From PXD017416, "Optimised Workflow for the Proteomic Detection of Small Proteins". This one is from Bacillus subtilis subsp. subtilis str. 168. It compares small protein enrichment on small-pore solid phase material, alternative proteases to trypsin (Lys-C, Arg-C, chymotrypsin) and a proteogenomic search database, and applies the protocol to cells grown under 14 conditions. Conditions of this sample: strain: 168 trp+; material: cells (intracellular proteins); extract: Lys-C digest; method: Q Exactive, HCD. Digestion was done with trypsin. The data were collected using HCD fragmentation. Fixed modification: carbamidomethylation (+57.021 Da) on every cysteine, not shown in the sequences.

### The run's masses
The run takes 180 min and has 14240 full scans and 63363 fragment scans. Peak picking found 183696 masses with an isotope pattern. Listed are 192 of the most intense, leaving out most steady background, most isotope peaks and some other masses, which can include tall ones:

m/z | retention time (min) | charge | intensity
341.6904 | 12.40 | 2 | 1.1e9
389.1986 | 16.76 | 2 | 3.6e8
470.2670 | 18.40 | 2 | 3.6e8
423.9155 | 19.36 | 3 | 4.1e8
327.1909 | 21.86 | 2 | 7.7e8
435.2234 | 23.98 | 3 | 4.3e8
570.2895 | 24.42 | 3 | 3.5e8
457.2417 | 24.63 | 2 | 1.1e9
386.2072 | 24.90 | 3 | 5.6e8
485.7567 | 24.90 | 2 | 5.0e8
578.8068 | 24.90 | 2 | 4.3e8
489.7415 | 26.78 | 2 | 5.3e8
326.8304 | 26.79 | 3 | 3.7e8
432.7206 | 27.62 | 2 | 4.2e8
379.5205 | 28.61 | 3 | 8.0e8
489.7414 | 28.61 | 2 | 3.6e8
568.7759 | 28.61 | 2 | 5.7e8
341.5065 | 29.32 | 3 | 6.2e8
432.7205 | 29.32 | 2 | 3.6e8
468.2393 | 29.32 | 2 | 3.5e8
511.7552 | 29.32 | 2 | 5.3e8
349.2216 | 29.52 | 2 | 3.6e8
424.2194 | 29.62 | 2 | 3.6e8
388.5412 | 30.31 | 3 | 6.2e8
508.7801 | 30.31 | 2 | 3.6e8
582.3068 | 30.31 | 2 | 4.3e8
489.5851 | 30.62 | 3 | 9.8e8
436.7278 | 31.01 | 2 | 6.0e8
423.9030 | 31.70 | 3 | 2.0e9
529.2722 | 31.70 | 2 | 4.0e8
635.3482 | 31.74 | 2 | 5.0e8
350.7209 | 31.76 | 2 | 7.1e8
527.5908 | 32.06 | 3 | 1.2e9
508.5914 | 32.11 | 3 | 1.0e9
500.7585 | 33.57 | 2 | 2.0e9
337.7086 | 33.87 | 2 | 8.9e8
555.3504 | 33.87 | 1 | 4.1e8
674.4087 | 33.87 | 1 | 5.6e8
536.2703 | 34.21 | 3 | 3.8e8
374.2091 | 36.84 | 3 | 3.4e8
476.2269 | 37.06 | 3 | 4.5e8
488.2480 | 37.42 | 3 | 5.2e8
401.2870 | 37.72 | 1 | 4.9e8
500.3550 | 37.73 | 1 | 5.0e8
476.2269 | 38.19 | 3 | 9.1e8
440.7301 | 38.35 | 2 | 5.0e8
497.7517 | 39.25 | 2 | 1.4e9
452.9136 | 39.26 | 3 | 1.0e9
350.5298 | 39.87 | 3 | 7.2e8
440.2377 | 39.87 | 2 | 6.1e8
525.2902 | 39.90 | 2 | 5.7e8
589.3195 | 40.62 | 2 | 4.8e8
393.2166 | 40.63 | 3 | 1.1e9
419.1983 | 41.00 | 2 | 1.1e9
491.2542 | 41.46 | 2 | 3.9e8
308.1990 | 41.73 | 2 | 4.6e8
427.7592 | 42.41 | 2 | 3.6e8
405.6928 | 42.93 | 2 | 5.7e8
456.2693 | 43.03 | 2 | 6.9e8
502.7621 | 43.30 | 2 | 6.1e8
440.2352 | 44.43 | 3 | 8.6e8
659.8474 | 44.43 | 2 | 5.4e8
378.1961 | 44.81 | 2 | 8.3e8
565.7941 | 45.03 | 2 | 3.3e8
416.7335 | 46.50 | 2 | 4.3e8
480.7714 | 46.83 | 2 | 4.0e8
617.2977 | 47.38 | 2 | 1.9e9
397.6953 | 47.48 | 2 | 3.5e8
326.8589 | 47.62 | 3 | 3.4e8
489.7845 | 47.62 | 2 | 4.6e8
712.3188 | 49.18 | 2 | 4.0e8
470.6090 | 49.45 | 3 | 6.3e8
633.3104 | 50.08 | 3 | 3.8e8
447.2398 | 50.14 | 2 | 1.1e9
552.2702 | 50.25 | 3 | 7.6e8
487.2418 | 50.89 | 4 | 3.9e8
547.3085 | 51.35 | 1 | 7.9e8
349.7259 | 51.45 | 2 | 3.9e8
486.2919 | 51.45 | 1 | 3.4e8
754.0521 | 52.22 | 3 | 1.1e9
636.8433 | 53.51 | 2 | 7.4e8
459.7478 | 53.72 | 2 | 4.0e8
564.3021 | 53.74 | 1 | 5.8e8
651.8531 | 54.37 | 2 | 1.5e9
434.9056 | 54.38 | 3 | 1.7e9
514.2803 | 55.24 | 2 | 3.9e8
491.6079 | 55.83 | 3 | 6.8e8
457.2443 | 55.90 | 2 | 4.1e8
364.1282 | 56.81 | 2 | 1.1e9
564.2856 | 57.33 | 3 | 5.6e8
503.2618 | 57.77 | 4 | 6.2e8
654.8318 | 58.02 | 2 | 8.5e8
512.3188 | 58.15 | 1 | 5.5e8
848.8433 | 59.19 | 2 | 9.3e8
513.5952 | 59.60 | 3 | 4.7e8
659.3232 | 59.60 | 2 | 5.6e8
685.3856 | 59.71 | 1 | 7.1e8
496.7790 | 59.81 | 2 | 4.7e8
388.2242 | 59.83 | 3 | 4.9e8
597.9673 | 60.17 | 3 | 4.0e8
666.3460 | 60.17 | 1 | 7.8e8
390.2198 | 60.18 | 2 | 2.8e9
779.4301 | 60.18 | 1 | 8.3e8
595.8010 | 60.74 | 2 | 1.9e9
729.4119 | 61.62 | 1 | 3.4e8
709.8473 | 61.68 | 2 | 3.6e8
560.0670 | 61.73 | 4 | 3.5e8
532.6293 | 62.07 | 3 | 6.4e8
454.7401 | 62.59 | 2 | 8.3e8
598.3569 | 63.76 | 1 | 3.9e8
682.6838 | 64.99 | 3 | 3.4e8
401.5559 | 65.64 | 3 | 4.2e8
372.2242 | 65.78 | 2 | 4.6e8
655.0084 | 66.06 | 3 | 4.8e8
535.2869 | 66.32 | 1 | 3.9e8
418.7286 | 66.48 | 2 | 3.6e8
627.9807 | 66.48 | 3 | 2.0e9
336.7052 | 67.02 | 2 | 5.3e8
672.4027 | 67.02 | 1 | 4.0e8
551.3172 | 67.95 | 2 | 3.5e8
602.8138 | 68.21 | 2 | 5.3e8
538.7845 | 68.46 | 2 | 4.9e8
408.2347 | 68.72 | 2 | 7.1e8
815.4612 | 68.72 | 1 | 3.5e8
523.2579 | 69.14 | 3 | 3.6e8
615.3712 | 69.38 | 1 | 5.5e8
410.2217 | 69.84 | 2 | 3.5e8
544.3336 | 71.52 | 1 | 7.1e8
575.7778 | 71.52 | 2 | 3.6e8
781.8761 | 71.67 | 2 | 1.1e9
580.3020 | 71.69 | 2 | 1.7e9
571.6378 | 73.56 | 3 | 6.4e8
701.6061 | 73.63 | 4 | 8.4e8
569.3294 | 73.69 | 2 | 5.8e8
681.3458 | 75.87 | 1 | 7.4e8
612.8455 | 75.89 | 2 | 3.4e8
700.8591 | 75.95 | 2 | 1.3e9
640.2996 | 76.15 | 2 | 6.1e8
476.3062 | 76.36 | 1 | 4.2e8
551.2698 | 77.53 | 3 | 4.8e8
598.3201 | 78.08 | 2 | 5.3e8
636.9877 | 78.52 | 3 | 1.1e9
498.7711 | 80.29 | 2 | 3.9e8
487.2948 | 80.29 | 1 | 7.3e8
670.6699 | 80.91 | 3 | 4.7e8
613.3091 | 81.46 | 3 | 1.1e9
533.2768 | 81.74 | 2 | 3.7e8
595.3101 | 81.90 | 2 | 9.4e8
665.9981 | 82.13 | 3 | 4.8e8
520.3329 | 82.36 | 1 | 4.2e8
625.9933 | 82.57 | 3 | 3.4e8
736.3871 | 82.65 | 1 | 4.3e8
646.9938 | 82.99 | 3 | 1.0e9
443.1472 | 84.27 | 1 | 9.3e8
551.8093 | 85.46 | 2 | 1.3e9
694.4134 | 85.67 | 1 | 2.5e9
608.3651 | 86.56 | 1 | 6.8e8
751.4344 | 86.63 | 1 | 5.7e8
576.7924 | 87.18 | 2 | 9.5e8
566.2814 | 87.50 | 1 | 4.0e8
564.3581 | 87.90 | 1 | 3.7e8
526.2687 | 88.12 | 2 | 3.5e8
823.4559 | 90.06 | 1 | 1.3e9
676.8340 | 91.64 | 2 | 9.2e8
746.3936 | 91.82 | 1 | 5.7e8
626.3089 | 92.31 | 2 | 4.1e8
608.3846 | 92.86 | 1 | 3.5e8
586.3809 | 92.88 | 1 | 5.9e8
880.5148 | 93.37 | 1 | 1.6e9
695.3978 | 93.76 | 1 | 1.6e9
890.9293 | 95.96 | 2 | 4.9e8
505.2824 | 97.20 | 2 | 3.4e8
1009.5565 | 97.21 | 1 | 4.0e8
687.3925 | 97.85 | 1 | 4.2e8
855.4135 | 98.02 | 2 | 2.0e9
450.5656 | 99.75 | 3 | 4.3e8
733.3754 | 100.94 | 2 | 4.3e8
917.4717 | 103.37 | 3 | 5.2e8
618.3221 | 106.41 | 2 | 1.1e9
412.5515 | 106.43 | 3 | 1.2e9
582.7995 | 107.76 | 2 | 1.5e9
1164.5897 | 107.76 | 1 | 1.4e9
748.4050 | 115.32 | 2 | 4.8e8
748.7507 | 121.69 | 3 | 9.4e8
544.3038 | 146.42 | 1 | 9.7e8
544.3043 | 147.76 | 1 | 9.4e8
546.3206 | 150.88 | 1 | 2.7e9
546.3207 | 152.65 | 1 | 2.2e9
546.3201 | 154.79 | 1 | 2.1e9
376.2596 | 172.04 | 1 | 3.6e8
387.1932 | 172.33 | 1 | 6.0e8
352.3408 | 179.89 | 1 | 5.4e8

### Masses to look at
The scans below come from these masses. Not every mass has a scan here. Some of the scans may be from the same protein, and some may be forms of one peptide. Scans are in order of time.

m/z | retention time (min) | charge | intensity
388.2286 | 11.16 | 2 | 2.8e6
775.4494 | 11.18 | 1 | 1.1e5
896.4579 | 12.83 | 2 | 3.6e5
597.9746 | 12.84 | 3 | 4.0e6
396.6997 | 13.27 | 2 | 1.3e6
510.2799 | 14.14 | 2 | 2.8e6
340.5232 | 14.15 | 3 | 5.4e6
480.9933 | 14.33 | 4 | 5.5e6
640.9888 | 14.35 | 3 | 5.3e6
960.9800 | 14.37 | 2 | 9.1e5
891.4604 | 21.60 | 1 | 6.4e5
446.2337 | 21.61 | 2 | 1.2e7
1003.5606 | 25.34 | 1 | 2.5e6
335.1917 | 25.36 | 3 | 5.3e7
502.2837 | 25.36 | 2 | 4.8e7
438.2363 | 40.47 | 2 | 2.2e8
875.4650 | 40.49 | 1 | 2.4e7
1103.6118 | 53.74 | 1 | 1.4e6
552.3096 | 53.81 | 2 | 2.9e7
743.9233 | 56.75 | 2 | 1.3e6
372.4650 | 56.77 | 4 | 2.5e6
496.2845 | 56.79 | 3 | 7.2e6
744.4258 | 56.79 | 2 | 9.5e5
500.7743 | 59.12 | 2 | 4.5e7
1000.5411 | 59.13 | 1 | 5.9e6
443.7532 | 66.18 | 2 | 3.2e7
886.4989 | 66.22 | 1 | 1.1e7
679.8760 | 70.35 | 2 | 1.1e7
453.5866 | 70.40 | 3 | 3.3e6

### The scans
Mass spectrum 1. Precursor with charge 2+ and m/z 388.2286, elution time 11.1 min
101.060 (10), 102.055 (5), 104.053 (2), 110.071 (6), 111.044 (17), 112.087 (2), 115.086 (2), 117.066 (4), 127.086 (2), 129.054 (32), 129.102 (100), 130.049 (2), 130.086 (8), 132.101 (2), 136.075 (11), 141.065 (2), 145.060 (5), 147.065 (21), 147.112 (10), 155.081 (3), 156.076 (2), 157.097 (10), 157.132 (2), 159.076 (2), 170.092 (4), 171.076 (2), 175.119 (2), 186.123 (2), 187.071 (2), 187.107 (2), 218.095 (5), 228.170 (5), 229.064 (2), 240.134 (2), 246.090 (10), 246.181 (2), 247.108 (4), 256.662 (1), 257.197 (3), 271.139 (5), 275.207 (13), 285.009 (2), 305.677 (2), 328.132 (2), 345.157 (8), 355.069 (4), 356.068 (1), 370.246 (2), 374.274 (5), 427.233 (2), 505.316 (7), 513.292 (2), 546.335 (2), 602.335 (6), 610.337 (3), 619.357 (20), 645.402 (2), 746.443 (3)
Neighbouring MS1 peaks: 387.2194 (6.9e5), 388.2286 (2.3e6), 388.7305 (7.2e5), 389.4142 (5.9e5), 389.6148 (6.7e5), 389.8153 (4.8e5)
Peak annotations:
Imm-M 104.053
a2 129.102
y1-NH3 130.086
y1 147.112
b2 157.097
int(NM-CO) 218.095
int(VK) 228.170
int(NM) 246.090
y2-H2O 257.197
b3 271.139
y2 275.207
int(VNM) 345.157
y3 374.274
y4 505.316
y5-NH3 602.335
y5 619.357
Call: GVNMVKK
P(correct): 98%

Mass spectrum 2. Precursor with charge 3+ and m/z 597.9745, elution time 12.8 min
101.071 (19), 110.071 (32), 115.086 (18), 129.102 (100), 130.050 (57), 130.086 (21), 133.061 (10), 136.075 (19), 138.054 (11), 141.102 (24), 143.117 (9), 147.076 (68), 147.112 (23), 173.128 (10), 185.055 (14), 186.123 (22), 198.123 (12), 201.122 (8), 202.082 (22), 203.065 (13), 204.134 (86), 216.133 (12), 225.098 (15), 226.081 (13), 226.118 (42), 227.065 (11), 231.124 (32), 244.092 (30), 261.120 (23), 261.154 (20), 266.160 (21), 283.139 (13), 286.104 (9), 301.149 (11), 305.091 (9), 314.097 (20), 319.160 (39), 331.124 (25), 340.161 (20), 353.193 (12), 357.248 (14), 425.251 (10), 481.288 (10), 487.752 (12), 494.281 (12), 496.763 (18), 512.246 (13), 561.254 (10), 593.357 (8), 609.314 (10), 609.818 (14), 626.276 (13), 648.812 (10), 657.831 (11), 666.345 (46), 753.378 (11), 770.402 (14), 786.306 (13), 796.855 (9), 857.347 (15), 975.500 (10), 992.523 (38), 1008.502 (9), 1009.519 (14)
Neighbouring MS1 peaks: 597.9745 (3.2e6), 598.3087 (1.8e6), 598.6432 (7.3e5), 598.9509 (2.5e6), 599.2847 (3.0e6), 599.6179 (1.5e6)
Peak annotations:
Imm-Q 101.071
Imm-H 110.071
y1-NH3 130.050
y1 147.076
y2-NH3 244.092
y2 261.120
b2 266.160
int(ANP) 283.139
int(TQA) 301.149
y3-NH3 331.124
int(NPQ) 340.161
b3 353.193
b4 481.288
b9-H2O++ 487.752
b9++ 496.763
int(PTQAN) 512.246
b11++ 609.314
b11++ isotope 609.818
b13-NH3++ 657.831
b13++ 666.345
b9-NH3 975.500
b9 992.523
Call: KHSKPTQANPQGGISNQ
P(correct): 99%

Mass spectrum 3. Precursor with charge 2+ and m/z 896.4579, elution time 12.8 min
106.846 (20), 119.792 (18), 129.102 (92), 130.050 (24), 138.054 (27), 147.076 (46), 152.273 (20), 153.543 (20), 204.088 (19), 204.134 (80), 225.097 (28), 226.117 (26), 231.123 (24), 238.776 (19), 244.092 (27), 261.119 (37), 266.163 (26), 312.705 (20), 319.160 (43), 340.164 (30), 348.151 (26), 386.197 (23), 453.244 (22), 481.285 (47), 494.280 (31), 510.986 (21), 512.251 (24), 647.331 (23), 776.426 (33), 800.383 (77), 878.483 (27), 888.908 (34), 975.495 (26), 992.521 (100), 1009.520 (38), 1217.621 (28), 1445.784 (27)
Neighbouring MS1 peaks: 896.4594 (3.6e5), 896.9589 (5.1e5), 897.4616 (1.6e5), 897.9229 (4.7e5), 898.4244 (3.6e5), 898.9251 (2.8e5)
The same neutral mass as scan 2, at another charge and at about the same time. The peaks in common include scan 2's b2, b4, b9, y1 and y2.
Peak annotations:
y1-NH3 130.050
y1 147.076
y2-NH3 244.092
y2 261.119
b2 266.163
y3 348.151
int(PQGGI) 453.244
b4 481.285
y8 800.383
b8 878.483
b9-NH3 975.495
b9 992.521
b11 1217.621
Call: KHSKPTQANPQGGISNQ
P(correct): 99%

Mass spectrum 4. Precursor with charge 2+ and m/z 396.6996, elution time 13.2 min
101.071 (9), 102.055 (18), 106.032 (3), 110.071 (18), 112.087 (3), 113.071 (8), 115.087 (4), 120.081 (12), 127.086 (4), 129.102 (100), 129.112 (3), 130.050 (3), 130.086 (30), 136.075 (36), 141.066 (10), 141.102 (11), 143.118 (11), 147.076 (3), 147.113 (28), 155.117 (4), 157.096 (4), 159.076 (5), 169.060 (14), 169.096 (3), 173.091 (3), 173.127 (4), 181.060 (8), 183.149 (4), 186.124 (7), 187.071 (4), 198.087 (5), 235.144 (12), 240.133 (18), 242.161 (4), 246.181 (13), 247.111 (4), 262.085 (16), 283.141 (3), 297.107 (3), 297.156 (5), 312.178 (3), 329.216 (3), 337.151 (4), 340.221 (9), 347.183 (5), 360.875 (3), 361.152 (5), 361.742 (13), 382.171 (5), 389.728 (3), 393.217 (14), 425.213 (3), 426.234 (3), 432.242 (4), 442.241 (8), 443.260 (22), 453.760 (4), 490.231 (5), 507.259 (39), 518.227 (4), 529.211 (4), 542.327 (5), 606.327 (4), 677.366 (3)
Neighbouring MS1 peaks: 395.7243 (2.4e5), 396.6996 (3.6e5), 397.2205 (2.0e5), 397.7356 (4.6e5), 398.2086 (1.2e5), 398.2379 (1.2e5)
Peak annotations:
a1 102.055
y1-H2O 129.102
y1-NH3 130.086
y1 147.113
a2 159.076
b2-H2O 169.060
b2 187.071
y2 246.181
y3-CH4SO 329.216
int(VNM[+15.9949]) 361.152
b4-H2O 382.171
y3 393.217
y4-CH4SO 443.260
y4-NH3 490.231
y4 507.259
b5-H2O 529.211
y5-CH4SO 542.327
y5 606.327
Call: EGVNM[+15.9949]VK
P(correct): 99%

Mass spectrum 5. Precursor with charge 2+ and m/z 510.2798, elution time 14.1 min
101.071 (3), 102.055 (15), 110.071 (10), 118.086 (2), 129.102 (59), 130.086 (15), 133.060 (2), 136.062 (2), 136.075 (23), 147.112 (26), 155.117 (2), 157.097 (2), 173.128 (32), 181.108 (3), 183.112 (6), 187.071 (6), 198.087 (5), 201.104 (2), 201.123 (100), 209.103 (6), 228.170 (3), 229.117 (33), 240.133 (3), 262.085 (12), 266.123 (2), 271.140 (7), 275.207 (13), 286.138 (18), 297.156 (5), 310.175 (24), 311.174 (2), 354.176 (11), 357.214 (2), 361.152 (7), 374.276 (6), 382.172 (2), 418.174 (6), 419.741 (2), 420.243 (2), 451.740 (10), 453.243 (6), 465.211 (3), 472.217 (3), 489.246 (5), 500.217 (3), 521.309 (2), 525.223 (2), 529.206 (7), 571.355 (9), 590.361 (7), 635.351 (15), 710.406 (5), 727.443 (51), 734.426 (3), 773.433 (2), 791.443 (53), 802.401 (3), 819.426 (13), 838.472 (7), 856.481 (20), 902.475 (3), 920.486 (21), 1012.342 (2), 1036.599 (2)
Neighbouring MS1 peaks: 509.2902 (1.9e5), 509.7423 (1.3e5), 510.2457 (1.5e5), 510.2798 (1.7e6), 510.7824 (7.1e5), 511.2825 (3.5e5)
Compared with scan 1, this peptide measures about 244.10 Da heavier. The peaks in common include that scan's y1, y2 and y3.
Peak annotations:
Imm-E 102.055
y1-H2O 129.102
y1-NH3 130.086
y1 147.112
int(GV) 157.097
int(EG) 187.071
a2 201.123
int(VK) 228.170
b2 229.117
int(NM[+15.9949]) 262.085
int(GVN) 271.140
y2 275.207
b3 286.138
int(VNM[+15.9949]) 361.152
y3 374.276
int(GVNM[+15.9949]) 418.174
y8-H2O++ 451.740
int(NM[+15.9949]VK) 489.246
y4 521.309
y5-CH4SO 571.355
y5 635.351
y7-CH4SO 727.443
y6 734.426
y7 791.443
y8-CH4SO 856.481
y8-H2O 902.475
y8 920.486
Call: VEGVNM[+15.9949]VKK
P(correct): 99%

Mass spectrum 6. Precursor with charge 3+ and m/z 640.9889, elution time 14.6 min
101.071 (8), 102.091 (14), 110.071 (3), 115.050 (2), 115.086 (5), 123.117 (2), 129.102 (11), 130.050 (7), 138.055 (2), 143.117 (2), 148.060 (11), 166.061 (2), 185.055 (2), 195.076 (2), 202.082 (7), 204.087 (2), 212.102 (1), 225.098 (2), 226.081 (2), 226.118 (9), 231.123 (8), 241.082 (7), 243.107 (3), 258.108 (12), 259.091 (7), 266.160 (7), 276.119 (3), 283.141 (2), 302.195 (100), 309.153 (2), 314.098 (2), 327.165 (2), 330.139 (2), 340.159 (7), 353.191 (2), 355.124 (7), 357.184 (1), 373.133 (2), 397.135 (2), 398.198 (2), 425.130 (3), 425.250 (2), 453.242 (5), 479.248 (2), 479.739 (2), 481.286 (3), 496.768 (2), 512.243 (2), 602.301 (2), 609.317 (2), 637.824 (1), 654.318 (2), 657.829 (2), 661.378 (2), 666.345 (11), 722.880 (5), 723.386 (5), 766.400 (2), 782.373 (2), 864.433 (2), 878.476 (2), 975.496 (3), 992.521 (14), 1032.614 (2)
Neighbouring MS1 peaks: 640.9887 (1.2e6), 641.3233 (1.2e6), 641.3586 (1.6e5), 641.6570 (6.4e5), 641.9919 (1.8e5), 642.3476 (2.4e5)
Against scan 2, this peptide measures about 129.04 Da heavier. Recurring here: that scan's b2, b3, b4, b9, b9++, b11++ and b13++. Shifted by that mass: that scan's y1 to 276.119 (y2 here).
Peak annotations:
Imm-Q 101.071
Imm-H 110.071
y1-H2O 130.050
y1 148.060
int(QGG) 243.107
y2-H2O 258.108
y2-NH3 259.091
b2 266.160
y2 276.119
int(ANP) 283.141
int(PTQ-H2O) 309.153
int(PTQ) 327.165
int(SNQ) 330.139
int(NPQ) 340.159
b3 353.191
y3-NH3 373.133
int(PTQA) 398.198
int(PQGGI) 453.242
b4 481.286
b9++ 496.768
int(PTQAN) 512.243
b11++ 609.317
b12++ 637.824
b13-NH3++ 657.829
b6-H2O 661.378
b13++ 666.345
b14++ 722.880
b14++ isotope 723.386
b15++ 766.400
b8 878.476
b9-NH3 975.496
b9 992.521
Call: KHSKPTQANPQGGISNQE
P(correct): 99%

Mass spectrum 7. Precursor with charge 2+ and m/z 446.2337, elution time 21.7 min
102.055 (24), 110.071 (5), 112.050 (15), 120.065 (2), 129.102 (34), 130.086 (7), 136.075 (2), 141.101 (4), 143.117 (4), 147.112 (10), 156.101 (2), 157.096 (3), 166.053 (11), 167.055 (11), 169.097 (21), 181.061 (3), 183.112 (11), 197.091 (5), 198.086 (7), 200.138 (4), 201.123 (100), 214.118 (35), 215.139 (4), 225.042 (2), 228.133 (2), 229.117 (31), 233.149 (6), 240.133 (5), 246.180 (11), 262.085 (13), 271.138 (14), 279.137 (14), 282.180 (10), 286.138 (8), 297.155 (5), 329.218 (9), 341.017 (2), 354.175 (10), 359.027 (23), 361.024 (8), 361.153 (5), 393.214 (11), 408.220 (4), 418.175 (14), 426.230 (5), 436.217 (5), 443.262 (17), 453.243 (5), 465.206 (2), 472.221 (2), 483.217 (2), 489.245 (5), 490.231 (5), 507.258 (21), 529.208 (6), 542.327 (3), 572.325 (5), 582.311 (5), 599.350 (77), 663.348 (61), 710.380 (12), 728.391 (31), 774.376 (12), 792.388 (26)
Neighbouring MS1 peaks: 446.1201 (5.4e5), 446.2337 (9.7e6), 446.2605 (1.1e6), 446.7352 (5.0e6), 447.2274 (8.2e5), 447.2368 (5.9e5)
Compared with scan 4, the neutral mass is about 99.07 Da heavier. The peaks in common include scan 4's y1, y2, y3 and y4. Shifted by that mass: that scan's b2 to 286.138 (b3 here).
Peak annotations:
Imm-E 102.055
y1-H2O 129.102
y1-NH3 130.086
y1 147.112
a2 201.123
b2 229.117
y2 246.180
int(GVN) 271.138
b3 286.138
y3-CH4SO 329.218
int(VNM[+15.9949]) 361.153
y3 393.214
int(GVNM[+15.9949]) 418.175
y4-CH4SO 443.262
y4-H2O 489.245
y4-NH3 490.231
y4 507.258
y5-CH4SO 542.327
y6-CH4SO 599.350
y6 663.348
y7-CH4SO 728.391
y7-H2O 774.376
y7 792.388
Call: VEGVNM[+15.9949]VK
P(correct): 99%

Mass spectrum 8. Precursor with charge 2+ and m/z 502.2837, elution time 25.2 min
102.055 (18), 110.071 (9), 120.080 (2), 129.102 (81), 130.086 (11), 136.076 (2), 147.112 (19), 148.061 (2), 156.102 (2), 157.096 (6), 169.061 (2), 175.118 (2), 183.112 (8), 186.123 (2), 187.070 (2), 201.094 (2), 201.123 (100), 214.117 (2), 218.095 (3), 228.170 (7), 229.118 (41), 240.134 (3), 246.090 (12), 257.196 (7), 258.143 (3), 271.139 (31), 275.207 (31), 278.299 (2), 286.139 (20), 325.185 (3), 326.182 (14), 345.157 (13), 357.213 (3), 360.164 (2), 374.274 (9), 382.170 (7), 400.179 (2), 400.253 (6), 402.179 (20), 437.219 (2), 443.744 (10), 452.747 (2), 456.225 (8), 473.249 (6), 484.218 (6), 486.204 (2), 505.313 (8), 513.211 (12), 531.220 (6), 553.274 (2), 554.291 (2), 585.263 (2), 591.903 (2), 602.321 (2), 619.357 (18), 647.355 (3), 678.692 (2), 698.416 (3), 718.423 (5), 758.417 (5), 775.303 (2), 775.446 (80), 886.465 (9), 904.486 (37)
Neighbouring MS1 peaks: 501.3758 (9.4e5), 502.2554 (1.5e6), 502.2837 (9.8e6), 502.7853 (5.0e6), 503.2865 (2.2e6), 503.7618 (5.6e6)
Against scan 5, this peptide measures about 15.99 Da lighter. Shared peaks include that scan's b2, b3, y1, y2 and y3. Shifted by that mass: scan 5's y4 to 505.313, y5 to 619.357, y6 to 718.423, y7 to 775.446, y8 to 904.486.
Peak annotations:
Imm-E 102.055
y1-H2O 129.102
y1-NH3 130.086
y1 147.112
int(GV) 157.096
int(EG-H2O) 169.061
int(VN-CO) 186.123
int(EG) 187.070
a2 201.123
int(VN) 214.117
int(NM-CO) 218.095
int(VK) 228.170
b2 229.118
int(NM) 246.090
y2-H2O 257.196
a3 258.143
int(GVN) 271.139
y2 275.207
b3 286.139
int(VNM) 345.157
y3 374.274
int(EGVN) 400.179
int(GVNM) 402.179
y8-H2O++ 443.744
y8++ 452.747
int(NMVK) 473.249
y4 505.313
y5 619.357
y6 718.423
y7-NH3 758.417
y7 775.446
y8 904.486
Call: VEGVNMVKK
P(correct): 99%

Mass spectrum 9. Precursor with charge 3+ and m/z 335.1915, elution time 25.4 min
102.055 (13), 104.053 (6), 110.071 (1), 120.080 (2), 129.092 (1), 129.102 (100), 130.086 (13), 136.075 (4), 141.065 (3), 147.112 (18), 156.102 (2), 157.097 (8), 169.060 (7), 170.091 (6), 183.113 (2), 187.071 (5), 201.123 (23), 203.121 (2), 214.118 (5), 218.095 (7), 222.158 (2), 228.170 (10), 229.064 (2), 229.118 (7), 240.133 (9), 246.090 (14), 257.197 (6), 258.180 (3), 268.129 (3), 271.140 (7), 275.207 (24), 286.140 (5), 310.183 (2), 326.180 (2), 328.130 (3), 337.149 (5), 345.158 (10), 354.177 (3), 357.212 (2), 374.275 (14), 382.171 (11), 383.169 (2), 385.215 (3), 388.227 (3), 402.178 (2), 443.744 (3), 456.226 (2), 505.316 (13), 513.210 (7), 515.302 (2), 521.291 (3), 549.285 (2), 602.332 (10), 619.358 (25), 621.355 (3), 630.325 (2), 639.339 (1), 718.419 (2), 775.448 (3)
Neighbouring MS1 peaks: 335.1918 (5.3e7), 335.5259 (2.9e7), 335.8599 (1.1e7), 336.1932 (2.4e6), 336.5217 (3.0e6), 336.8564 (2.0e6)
The same neutral mass as scan 8, at another charge and at about the same time. The peaks in common include that scan's b3, y1, y2, y3, y4, y5, y6 and y7.
Peak annotations:
Imm-E 102.055
Imm-M 104.053
y1-H2O 129.102
y1-NH3 130.086
y1 147.112
a2 201.123
b2 229.118
y2-H2O 257.197
y2-NH3 258.180
b3-H2O 268.129
int(GVN) 271.140
y2 275.207
b3 286.140
y5++ 310.183
int(VNM) 345.158
y3 374.275
y7++ 388.227
int(GVNM) 402.178
y8-H2O++ 443.744
y4 505.316
y5-NH3 602.332
y5 619.358
y6 718.419
y7 775.448
Call: VEGVNMVKK
P(correct): 99%

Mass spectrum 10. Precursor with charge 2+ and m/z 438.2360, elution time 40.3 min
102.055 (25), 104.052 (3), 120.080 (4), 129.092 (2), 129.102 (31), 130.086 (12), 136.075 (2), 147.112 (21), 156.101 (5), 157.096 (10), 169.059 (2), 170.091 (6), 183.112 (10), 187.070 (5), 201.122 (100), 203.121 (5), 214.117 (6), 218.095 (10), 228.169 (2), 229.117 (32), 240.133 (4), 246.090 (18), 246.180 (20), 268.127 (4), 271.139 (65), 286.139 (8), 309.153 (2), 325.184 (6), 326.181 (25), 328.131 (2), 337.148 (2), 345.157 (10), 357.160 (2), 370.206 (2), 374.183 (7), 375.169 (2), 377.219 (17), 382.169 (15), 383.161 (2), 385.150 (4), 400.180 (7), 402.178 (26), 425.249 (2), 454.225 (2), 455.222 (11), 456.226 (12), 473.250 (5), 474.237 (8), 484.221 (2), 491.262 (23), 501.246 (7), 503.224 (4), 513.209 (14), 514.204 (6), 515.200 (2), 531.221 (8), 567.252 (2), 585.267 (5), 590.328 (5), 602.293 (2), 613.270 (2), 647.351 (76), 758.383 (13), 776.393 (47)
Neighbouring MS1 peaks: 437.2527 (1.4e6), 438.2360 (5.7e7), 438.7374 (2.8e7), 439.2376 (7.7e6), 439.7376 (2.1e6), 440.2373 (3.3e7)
Relative to scan 7, this peptide measures about 16.00 Da lighter. Recurring here: scan 7's b2, b3, y1 and y2. Moved by the same mass: that scan's y3 to 377.219, y4 to 491.262, y6 to 647.351, y7 to 776.393.
Peak annotations:
Imm-E 102.055
Imm-M 104.052
y1-H2O 129.102
y1-NH3 130.086
y1 147.112
int(GV) 157.096
int(EG-H2O) 169.059
int(EG) 187.070
a2 201.122
int(VN) 214.117
int(NM-CO) 218.095
y2-H2O 228.169
b2 229.117
int(NM) 246.090
y2 246.180
b3-H2O 268.127
int(GVN) 271.139
b3 286.139
int(VNM) 345.157
y3 377.219
int(EGVN) 400.180
int(GVNM) 402.178
y4-H2O 473.250
y4-NH3 474.237
y4 491.262
y5 590.328
y6 647.351
y7-H2O 758.383
y7 776.393
Call: VEGVNMVK
P(correct): 99%

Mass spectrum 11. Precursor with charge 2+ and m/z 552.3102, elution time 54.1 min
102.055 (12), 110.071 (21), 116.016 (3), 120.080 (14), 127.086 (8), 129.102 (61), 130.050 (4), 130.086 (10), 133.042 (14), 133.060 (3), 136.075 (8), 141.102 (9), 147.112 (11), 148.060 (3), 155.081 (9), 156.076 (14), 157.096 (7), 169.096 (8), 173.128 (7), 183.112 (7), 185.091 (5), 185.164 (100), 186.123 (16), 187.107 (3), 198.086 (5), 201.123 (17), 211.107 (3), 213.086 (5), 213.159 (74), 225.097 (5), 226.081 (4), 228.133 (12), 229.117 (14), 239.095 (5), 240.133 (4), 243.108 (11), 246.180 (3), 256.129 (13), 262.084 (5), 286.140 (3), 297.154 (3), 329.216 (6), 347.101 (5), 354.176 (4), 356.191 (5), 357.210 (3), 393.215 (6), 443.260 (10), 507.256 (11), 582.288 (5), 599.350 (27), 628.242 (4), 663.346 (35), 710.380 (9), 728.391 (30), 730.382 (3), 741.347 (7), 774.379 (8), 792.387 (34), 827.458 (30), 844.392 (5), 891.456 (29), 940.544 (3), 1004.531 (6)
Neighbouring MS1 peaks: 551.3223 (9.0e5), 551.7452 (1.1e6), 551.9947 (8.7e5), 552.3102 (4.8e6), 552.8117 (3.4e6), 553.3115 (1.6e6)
Relative to scan 7, this peptide measures about 212.15 Da heavier. Shared peaks include that scan's y1, y2, y3, y4, y6 and y7.
Peak annotations:
Imm-E 102.055
y1-H2O 129.102
y1-NH3 130.086
y1 147.112
a2 185.164
b2 213.159
y2 246.180
int(VEG) 286.140
y3-CH4SO 329.216
y3 393.215
y4-CH4SO 443.260
y4 507.256
y6-CH4SO 599.350
y6 663.346
y7-CH4SO 728.391
y7-H2O 774.379
y7 792.387
y8-CH4SO 827.458
y8 891.456
y9-CH4SO 940.544
y9 1004.531
Call: VLVEGVNM[+15.9949]VK
P(correct): 99%

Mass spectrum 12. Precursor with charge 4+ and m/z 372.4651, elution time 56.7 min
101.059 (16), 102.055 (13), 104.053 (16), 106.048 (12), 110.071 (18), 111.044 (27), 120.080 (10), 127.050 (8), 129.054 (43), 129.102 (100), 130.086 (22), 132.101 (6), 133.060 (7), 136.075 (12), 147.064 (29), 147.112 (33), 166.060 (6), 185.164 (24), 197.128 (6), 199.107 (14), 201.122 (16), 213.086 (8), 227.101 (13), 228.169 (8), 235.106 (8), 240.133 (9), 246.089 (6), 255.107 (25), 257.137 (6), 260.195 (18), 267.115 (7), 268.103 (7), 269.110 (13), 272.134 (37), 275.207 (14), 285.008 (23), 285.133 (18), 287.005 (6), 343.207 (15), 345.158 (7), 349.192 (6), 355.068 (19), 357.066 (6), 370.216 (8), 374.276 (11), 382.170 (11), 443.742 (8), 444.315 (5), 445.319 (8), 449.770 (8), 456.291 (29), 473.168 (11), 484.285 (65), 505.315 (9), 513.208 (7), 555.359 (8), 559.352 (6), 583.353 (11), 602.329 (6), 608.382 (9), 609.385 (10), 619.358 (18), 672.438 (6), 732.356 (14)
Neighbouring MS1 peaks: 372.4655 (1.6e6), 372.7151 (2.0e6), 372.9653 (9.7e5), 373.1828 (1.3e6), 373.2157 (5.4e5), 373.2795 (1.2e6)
Relative to scan 8, the neutral mass is about 483.28 Da heavier. Recurring here: scan 8's y1, y2, y3, y4 and y5.
Peak annotations:
Imm-E 102.055
Imm-M 104.053
y1-H2O 129.102
y1-NH3 130.086
y1 147.112
b2-NH3 255.107
b2 272.134
y2 275.207
a3 343.207
int(VNM) 345.158
y3 374.276
y8-H2O++ 443.742
a4 456.291
b4 484.285
y4 505.315
a5 555.359
b5 583.353
y5-NH3 602.329
y5 619.358
Call: DRVLVEGVNMVKK
P(correct): 99%

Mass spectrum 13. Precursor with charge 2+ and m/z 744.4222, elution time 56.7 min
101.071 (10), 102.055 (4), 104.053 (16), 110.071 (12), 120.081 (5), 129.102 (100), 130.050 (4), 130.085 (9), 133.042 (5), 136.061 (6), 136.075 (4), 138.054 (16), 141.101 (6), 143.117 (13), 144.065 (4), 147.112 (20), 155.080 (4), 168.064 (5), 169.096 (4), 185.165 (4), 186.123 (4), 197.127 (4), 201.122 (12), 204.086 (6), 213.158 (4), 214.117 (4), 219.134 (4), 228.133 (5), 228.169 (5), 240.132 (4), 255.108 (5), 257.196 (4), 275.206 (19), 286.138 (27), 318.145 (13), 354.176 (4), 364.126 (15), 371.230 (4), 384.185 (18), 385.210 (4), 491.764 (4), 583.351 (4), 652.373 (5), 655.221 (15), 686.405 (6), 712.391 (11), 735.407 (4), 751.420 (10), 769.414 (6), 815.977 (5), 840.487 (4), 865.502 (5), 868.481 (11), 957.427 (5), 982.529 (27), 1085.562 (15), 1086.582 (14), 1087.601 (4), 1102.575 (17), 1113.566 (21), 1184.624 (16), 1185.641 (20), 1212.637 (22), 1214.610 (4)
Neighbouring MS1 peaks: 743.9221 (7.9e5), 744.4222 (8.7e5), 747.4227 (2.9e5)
Peak annotations:
Imm-E 102.055
Imm-M 104.053
y1-H2O 129.102
y1-NH3 130.085
y1 147.112
b2-NH3 255.108
y2-H2O 257.196
y2 275.206
int(VEG) 286.138
b3-NH3 354.176
b7++ 385.210
b9++ 491.764
b5 583.351
y12++ 686.405
b6 712.391
p-NH3++ 735.407
b7 769.414
a8 840.487
b8 868.481
b9 982.529
a10 1085.562
b10 1113.566
b11 1212.637
Call: DRVLVEGVNMVKK as its M+1 isotope
P(correct): 99%

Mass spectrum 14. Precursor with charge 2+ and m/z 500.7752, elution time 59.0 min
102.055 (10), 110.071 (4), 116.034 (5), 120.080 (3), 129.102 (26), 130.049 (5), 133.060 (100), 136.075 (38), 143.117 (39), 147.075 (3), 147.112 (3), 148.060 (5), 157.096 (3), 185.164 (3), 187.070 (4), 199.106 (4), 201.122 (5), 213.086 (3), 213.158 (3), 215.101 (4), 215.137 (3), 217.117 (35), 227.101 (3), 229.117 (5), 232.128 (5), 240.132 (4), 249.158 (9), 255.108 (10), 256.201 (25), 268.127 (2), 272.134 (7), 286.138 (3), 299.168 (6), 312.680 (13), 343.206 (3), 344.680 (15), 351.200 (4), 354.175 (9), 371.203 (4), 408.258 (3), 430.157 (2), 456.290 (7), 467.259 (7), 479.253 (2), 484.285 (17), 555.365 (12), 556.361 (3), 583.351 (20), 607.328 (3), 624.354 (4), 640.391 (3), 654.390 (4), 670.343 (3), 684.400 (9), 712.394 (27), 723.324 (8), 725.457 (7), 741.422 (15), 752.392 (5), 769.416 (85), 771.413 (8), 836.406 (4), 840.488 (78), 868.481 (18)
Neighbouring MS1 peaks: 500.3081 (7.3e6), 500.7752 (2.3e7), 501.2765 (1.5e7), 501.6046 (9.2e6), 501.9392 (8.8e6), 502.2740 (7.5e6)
Against scan 12, the neutral mass is about 486.30 Da lighter. The peaks in common include that scan's b2, b4 and b5. Moved by the same mass: scan 12's y5 to 133.060 (y1 here).
Peak annotations:
Imm-E 102.055
y1-NH3 116.034
int(GV-CO) 129.102
y1 133.060
int(GV) 157.096
int(VL-CO) 185.164
int(EG) 187.070
int(VE-CO) 201.122
int(VL) 213.158
y2-NH3 215.101
int(VE) 229.117
y2 232.128
b2-NH3 255.108
int(VEG-H2O) 268.127
b2 272.134
int(VEG) 286.138
a3 343.206
b3-NH3 354.175
b3 371.203
a4 456.290
b4-NH3 467.259
b4 484.285
b5 583.351
a6 684.400
b6 712.394
a7 741.422
b7-NH3 752.392
b7 769.416
a8 840.488
b8 868.481
Call: DRVLVEGVN
P(correct): 99%

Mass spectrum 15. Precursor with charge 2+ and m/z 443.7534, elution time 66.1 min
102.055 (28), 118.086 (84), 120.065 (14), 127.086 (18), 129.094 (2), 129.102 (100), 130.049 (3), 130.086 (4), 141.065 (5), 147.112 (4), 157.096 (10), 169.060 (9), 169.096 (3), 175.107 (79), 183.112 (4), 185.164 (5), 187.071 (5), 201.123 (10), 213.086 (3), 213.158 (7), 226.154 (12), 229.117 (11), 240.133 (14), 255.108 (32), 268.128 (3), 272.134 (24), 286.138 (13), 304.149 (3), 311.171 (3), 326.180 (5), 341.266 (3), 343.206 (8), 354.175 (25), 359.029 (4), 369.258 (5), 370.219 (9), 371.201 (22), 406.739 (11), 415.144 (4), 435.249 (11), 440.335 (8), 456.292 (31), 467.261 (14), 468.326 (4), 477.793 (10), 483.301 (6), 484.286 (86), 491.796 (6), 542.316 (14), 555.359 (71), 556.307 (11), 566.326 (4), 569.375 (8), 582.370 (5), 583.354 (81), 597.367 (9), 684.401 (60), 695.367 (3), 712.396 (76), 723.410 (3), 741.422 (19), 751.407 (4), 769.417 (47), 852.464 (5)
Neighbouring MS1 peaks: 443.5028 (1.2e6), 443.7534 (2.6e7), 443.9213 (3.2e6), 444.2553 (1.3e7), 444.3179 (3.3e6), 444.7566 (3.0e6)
Against scan 14, this peptide measures about 114.04 Da lighter. The peaks in common include that scan's b2, b3, b4, b5, b6 and b7. Moved by the same mass: scan 14's y2 to 118.086 (y1 here).
Peak annotations:
Imm-E 102.055
y1 118.086
y2-H2O 157.096
int(EG-H2O) 169.060
y2 175.107
int(VL-CO) 185.164
int(EG) 187.071
int(VE-CO) 201.123
int(VL) 213.158
int(VE) 229.117
b2-NH3 255.108
b2 272.134
y3-H2O 286.138
y3 304.149
a3 343.206
b3-NH3 354.175
int(RVL) 369.258
b3 371.201
a4 456.292
b4-NH3 467.261
int(RVLV) 468.326
b4 484.286
a5 555.359
b5-NH3 566.326
b5 583.354
a6 684.401
b6-NH3 695.367
b6 712.396
a7 741.422
b7-H2O 751.407
b7 769.417
Call: DRVLVEGV
P(correct): 99%

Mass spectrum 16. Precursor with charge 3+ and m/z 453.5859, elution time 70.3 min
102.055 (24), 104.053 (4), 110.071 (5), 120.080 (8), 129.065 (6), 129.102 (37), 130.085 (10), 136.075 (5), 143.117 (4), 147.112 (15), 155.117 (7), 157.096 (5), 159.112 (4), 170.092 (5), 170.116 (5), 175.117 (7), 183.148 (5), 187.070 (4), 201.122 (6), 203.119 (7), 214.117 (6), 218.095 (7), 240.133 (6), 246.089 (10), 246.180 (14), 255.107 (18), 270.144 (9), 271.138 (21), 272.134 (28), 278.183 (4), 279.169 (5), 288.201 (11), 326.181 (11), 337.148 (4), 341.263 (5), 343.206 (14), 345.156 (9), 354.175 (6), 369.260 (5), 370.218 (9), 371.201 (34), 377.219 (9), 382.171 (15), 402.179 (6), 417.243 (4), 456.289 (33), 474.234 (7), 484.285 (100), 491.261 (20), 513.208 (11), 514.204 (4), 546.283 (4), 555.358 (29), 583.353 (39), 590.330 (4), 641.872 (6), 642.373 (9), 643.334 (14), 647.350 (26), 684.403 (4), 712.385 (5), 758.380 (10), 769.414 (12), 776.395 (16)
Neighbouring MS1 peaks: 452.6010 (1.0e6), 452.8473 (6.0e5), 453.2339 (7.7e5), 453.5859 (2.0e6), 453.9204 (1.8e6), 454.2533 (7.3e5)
Compared with scan 12, this peptide measures about 128.10 Da lighter. The peaks in common include scan 12's b2, b4, b5 and y1. Shifted by that mass: scan 12's y3 to 246.180 (y2 here), y4 to 377.219 (y3 here), y5 to 491.261 (y4 here).
Peak annotations:
Imm-E 102.055
Imm-M 104.053
y1-H2O 129.102
y1-NH3 130.085
y1 147.112
int(GV) 157.096
int(EG) 187.070
int(VN) 214.117
int(NM-CO) 218.095
int(NM) 246.089
y2 246.180
b2-NH3 255.107
int(GVN) 271.138
b2 272.134
a3 343.206
int(VNM) 345.156
b3-NH3 354.175
int(RVL) 369.260
b3 371.201
y3 377.219
int(GVNM) 402.179
a4 456.289
y4-NH3 474.234
b4 484.285
y4 491.261
a5 555.358
b5 583.353
y5 590.330
y6 647.350
y7-H2O 758.380
b7 769.414
y7 776.395
Call: DRVLVEGVNMVK
P(correct): 99%

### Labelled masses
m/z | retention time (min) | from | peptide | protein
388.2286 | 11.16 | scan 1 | GVNMVKK | rplX
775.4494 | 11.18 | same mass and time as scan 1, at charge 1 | GVNMVKK | rplX
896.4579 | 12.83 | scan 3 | KHSKPTQANPQGGISNQ | rplX
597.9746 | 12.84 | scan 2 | KHSKPTQANPQGGISNQ | rplX
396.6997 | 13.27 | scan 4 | EGVNM[+15.9949]VK | rplX
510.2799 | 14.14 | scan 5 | VEGVNM[+15.9949]VKK | rplX
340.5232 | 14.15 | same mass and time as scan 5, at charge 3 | VEGVNM[+15.9949]VKK | rplX
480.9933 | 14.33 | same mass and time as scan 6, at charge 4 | KHSKPTQANPQGGISNQE | rplX
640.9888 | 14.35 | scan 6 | KHSKPTQANPQGGISNQE | rplX
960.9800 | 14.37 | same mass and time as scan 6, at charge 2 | KHSKPTQANPQGGISNQE | rplX
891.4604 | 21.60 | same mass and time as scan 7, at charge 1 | VEGVNM[+15.9949]VK | rplX
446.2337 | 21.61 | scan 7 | VEGVNM[+15.9949]VK | rplX
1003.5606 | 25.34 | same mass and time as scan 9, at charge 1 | VEGVNMVKK | rplX
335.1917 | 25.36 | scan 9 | VEGVNMVKK | rplX
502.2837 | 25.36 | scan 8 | VEGVNMVKK | rplX
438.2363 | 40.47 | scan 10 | VEGVNMVK | rplX
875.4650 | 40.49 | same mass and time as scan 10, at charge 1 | VEGVNMVK | rplX
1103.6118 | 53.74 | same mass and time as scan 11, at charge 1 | VLVEGVNM[+15.9949]VK | rplX
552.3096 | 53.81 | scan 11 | VLVEGVNM[+15.9949]VK | rplX
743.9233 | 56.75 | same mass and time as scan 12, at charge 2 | DRVLVEGVNMVKK | rplX
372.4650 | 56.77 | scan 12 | DRVLVEGVNMVKK | rplX
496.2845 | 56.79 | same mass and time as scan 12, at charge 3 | DRVLVEGVNMVKK | rplX
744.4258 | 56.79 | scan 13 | DRVLVEGVNMVKK as its M+1 isotope | rplX
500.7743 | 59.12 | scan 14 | DRVLVEGVN | rplX
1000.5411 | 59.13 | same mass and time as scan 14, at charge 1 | DRVLVEGVN | rplX
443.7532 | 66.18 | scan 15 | DRVLVEGV | rplX
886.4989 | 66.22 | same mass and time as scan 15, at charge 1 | DRVLVEGV | rplX
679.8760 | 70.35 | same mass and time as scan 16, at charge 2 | DRVLVEGVNMVK | rplX
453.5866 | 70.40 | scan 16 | DRVLVEGVNMVK | rplX

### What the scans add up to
- Scans 1, 2, 3, 4, 5, 6, 7, 8, 9, 10, 11, 12, 13, 14, 15 and 16: 11 peptides of Large ribosomal subunit protein uL24 (rplX, P0CI78). These scans cover residues 31-60 of its 103 residues.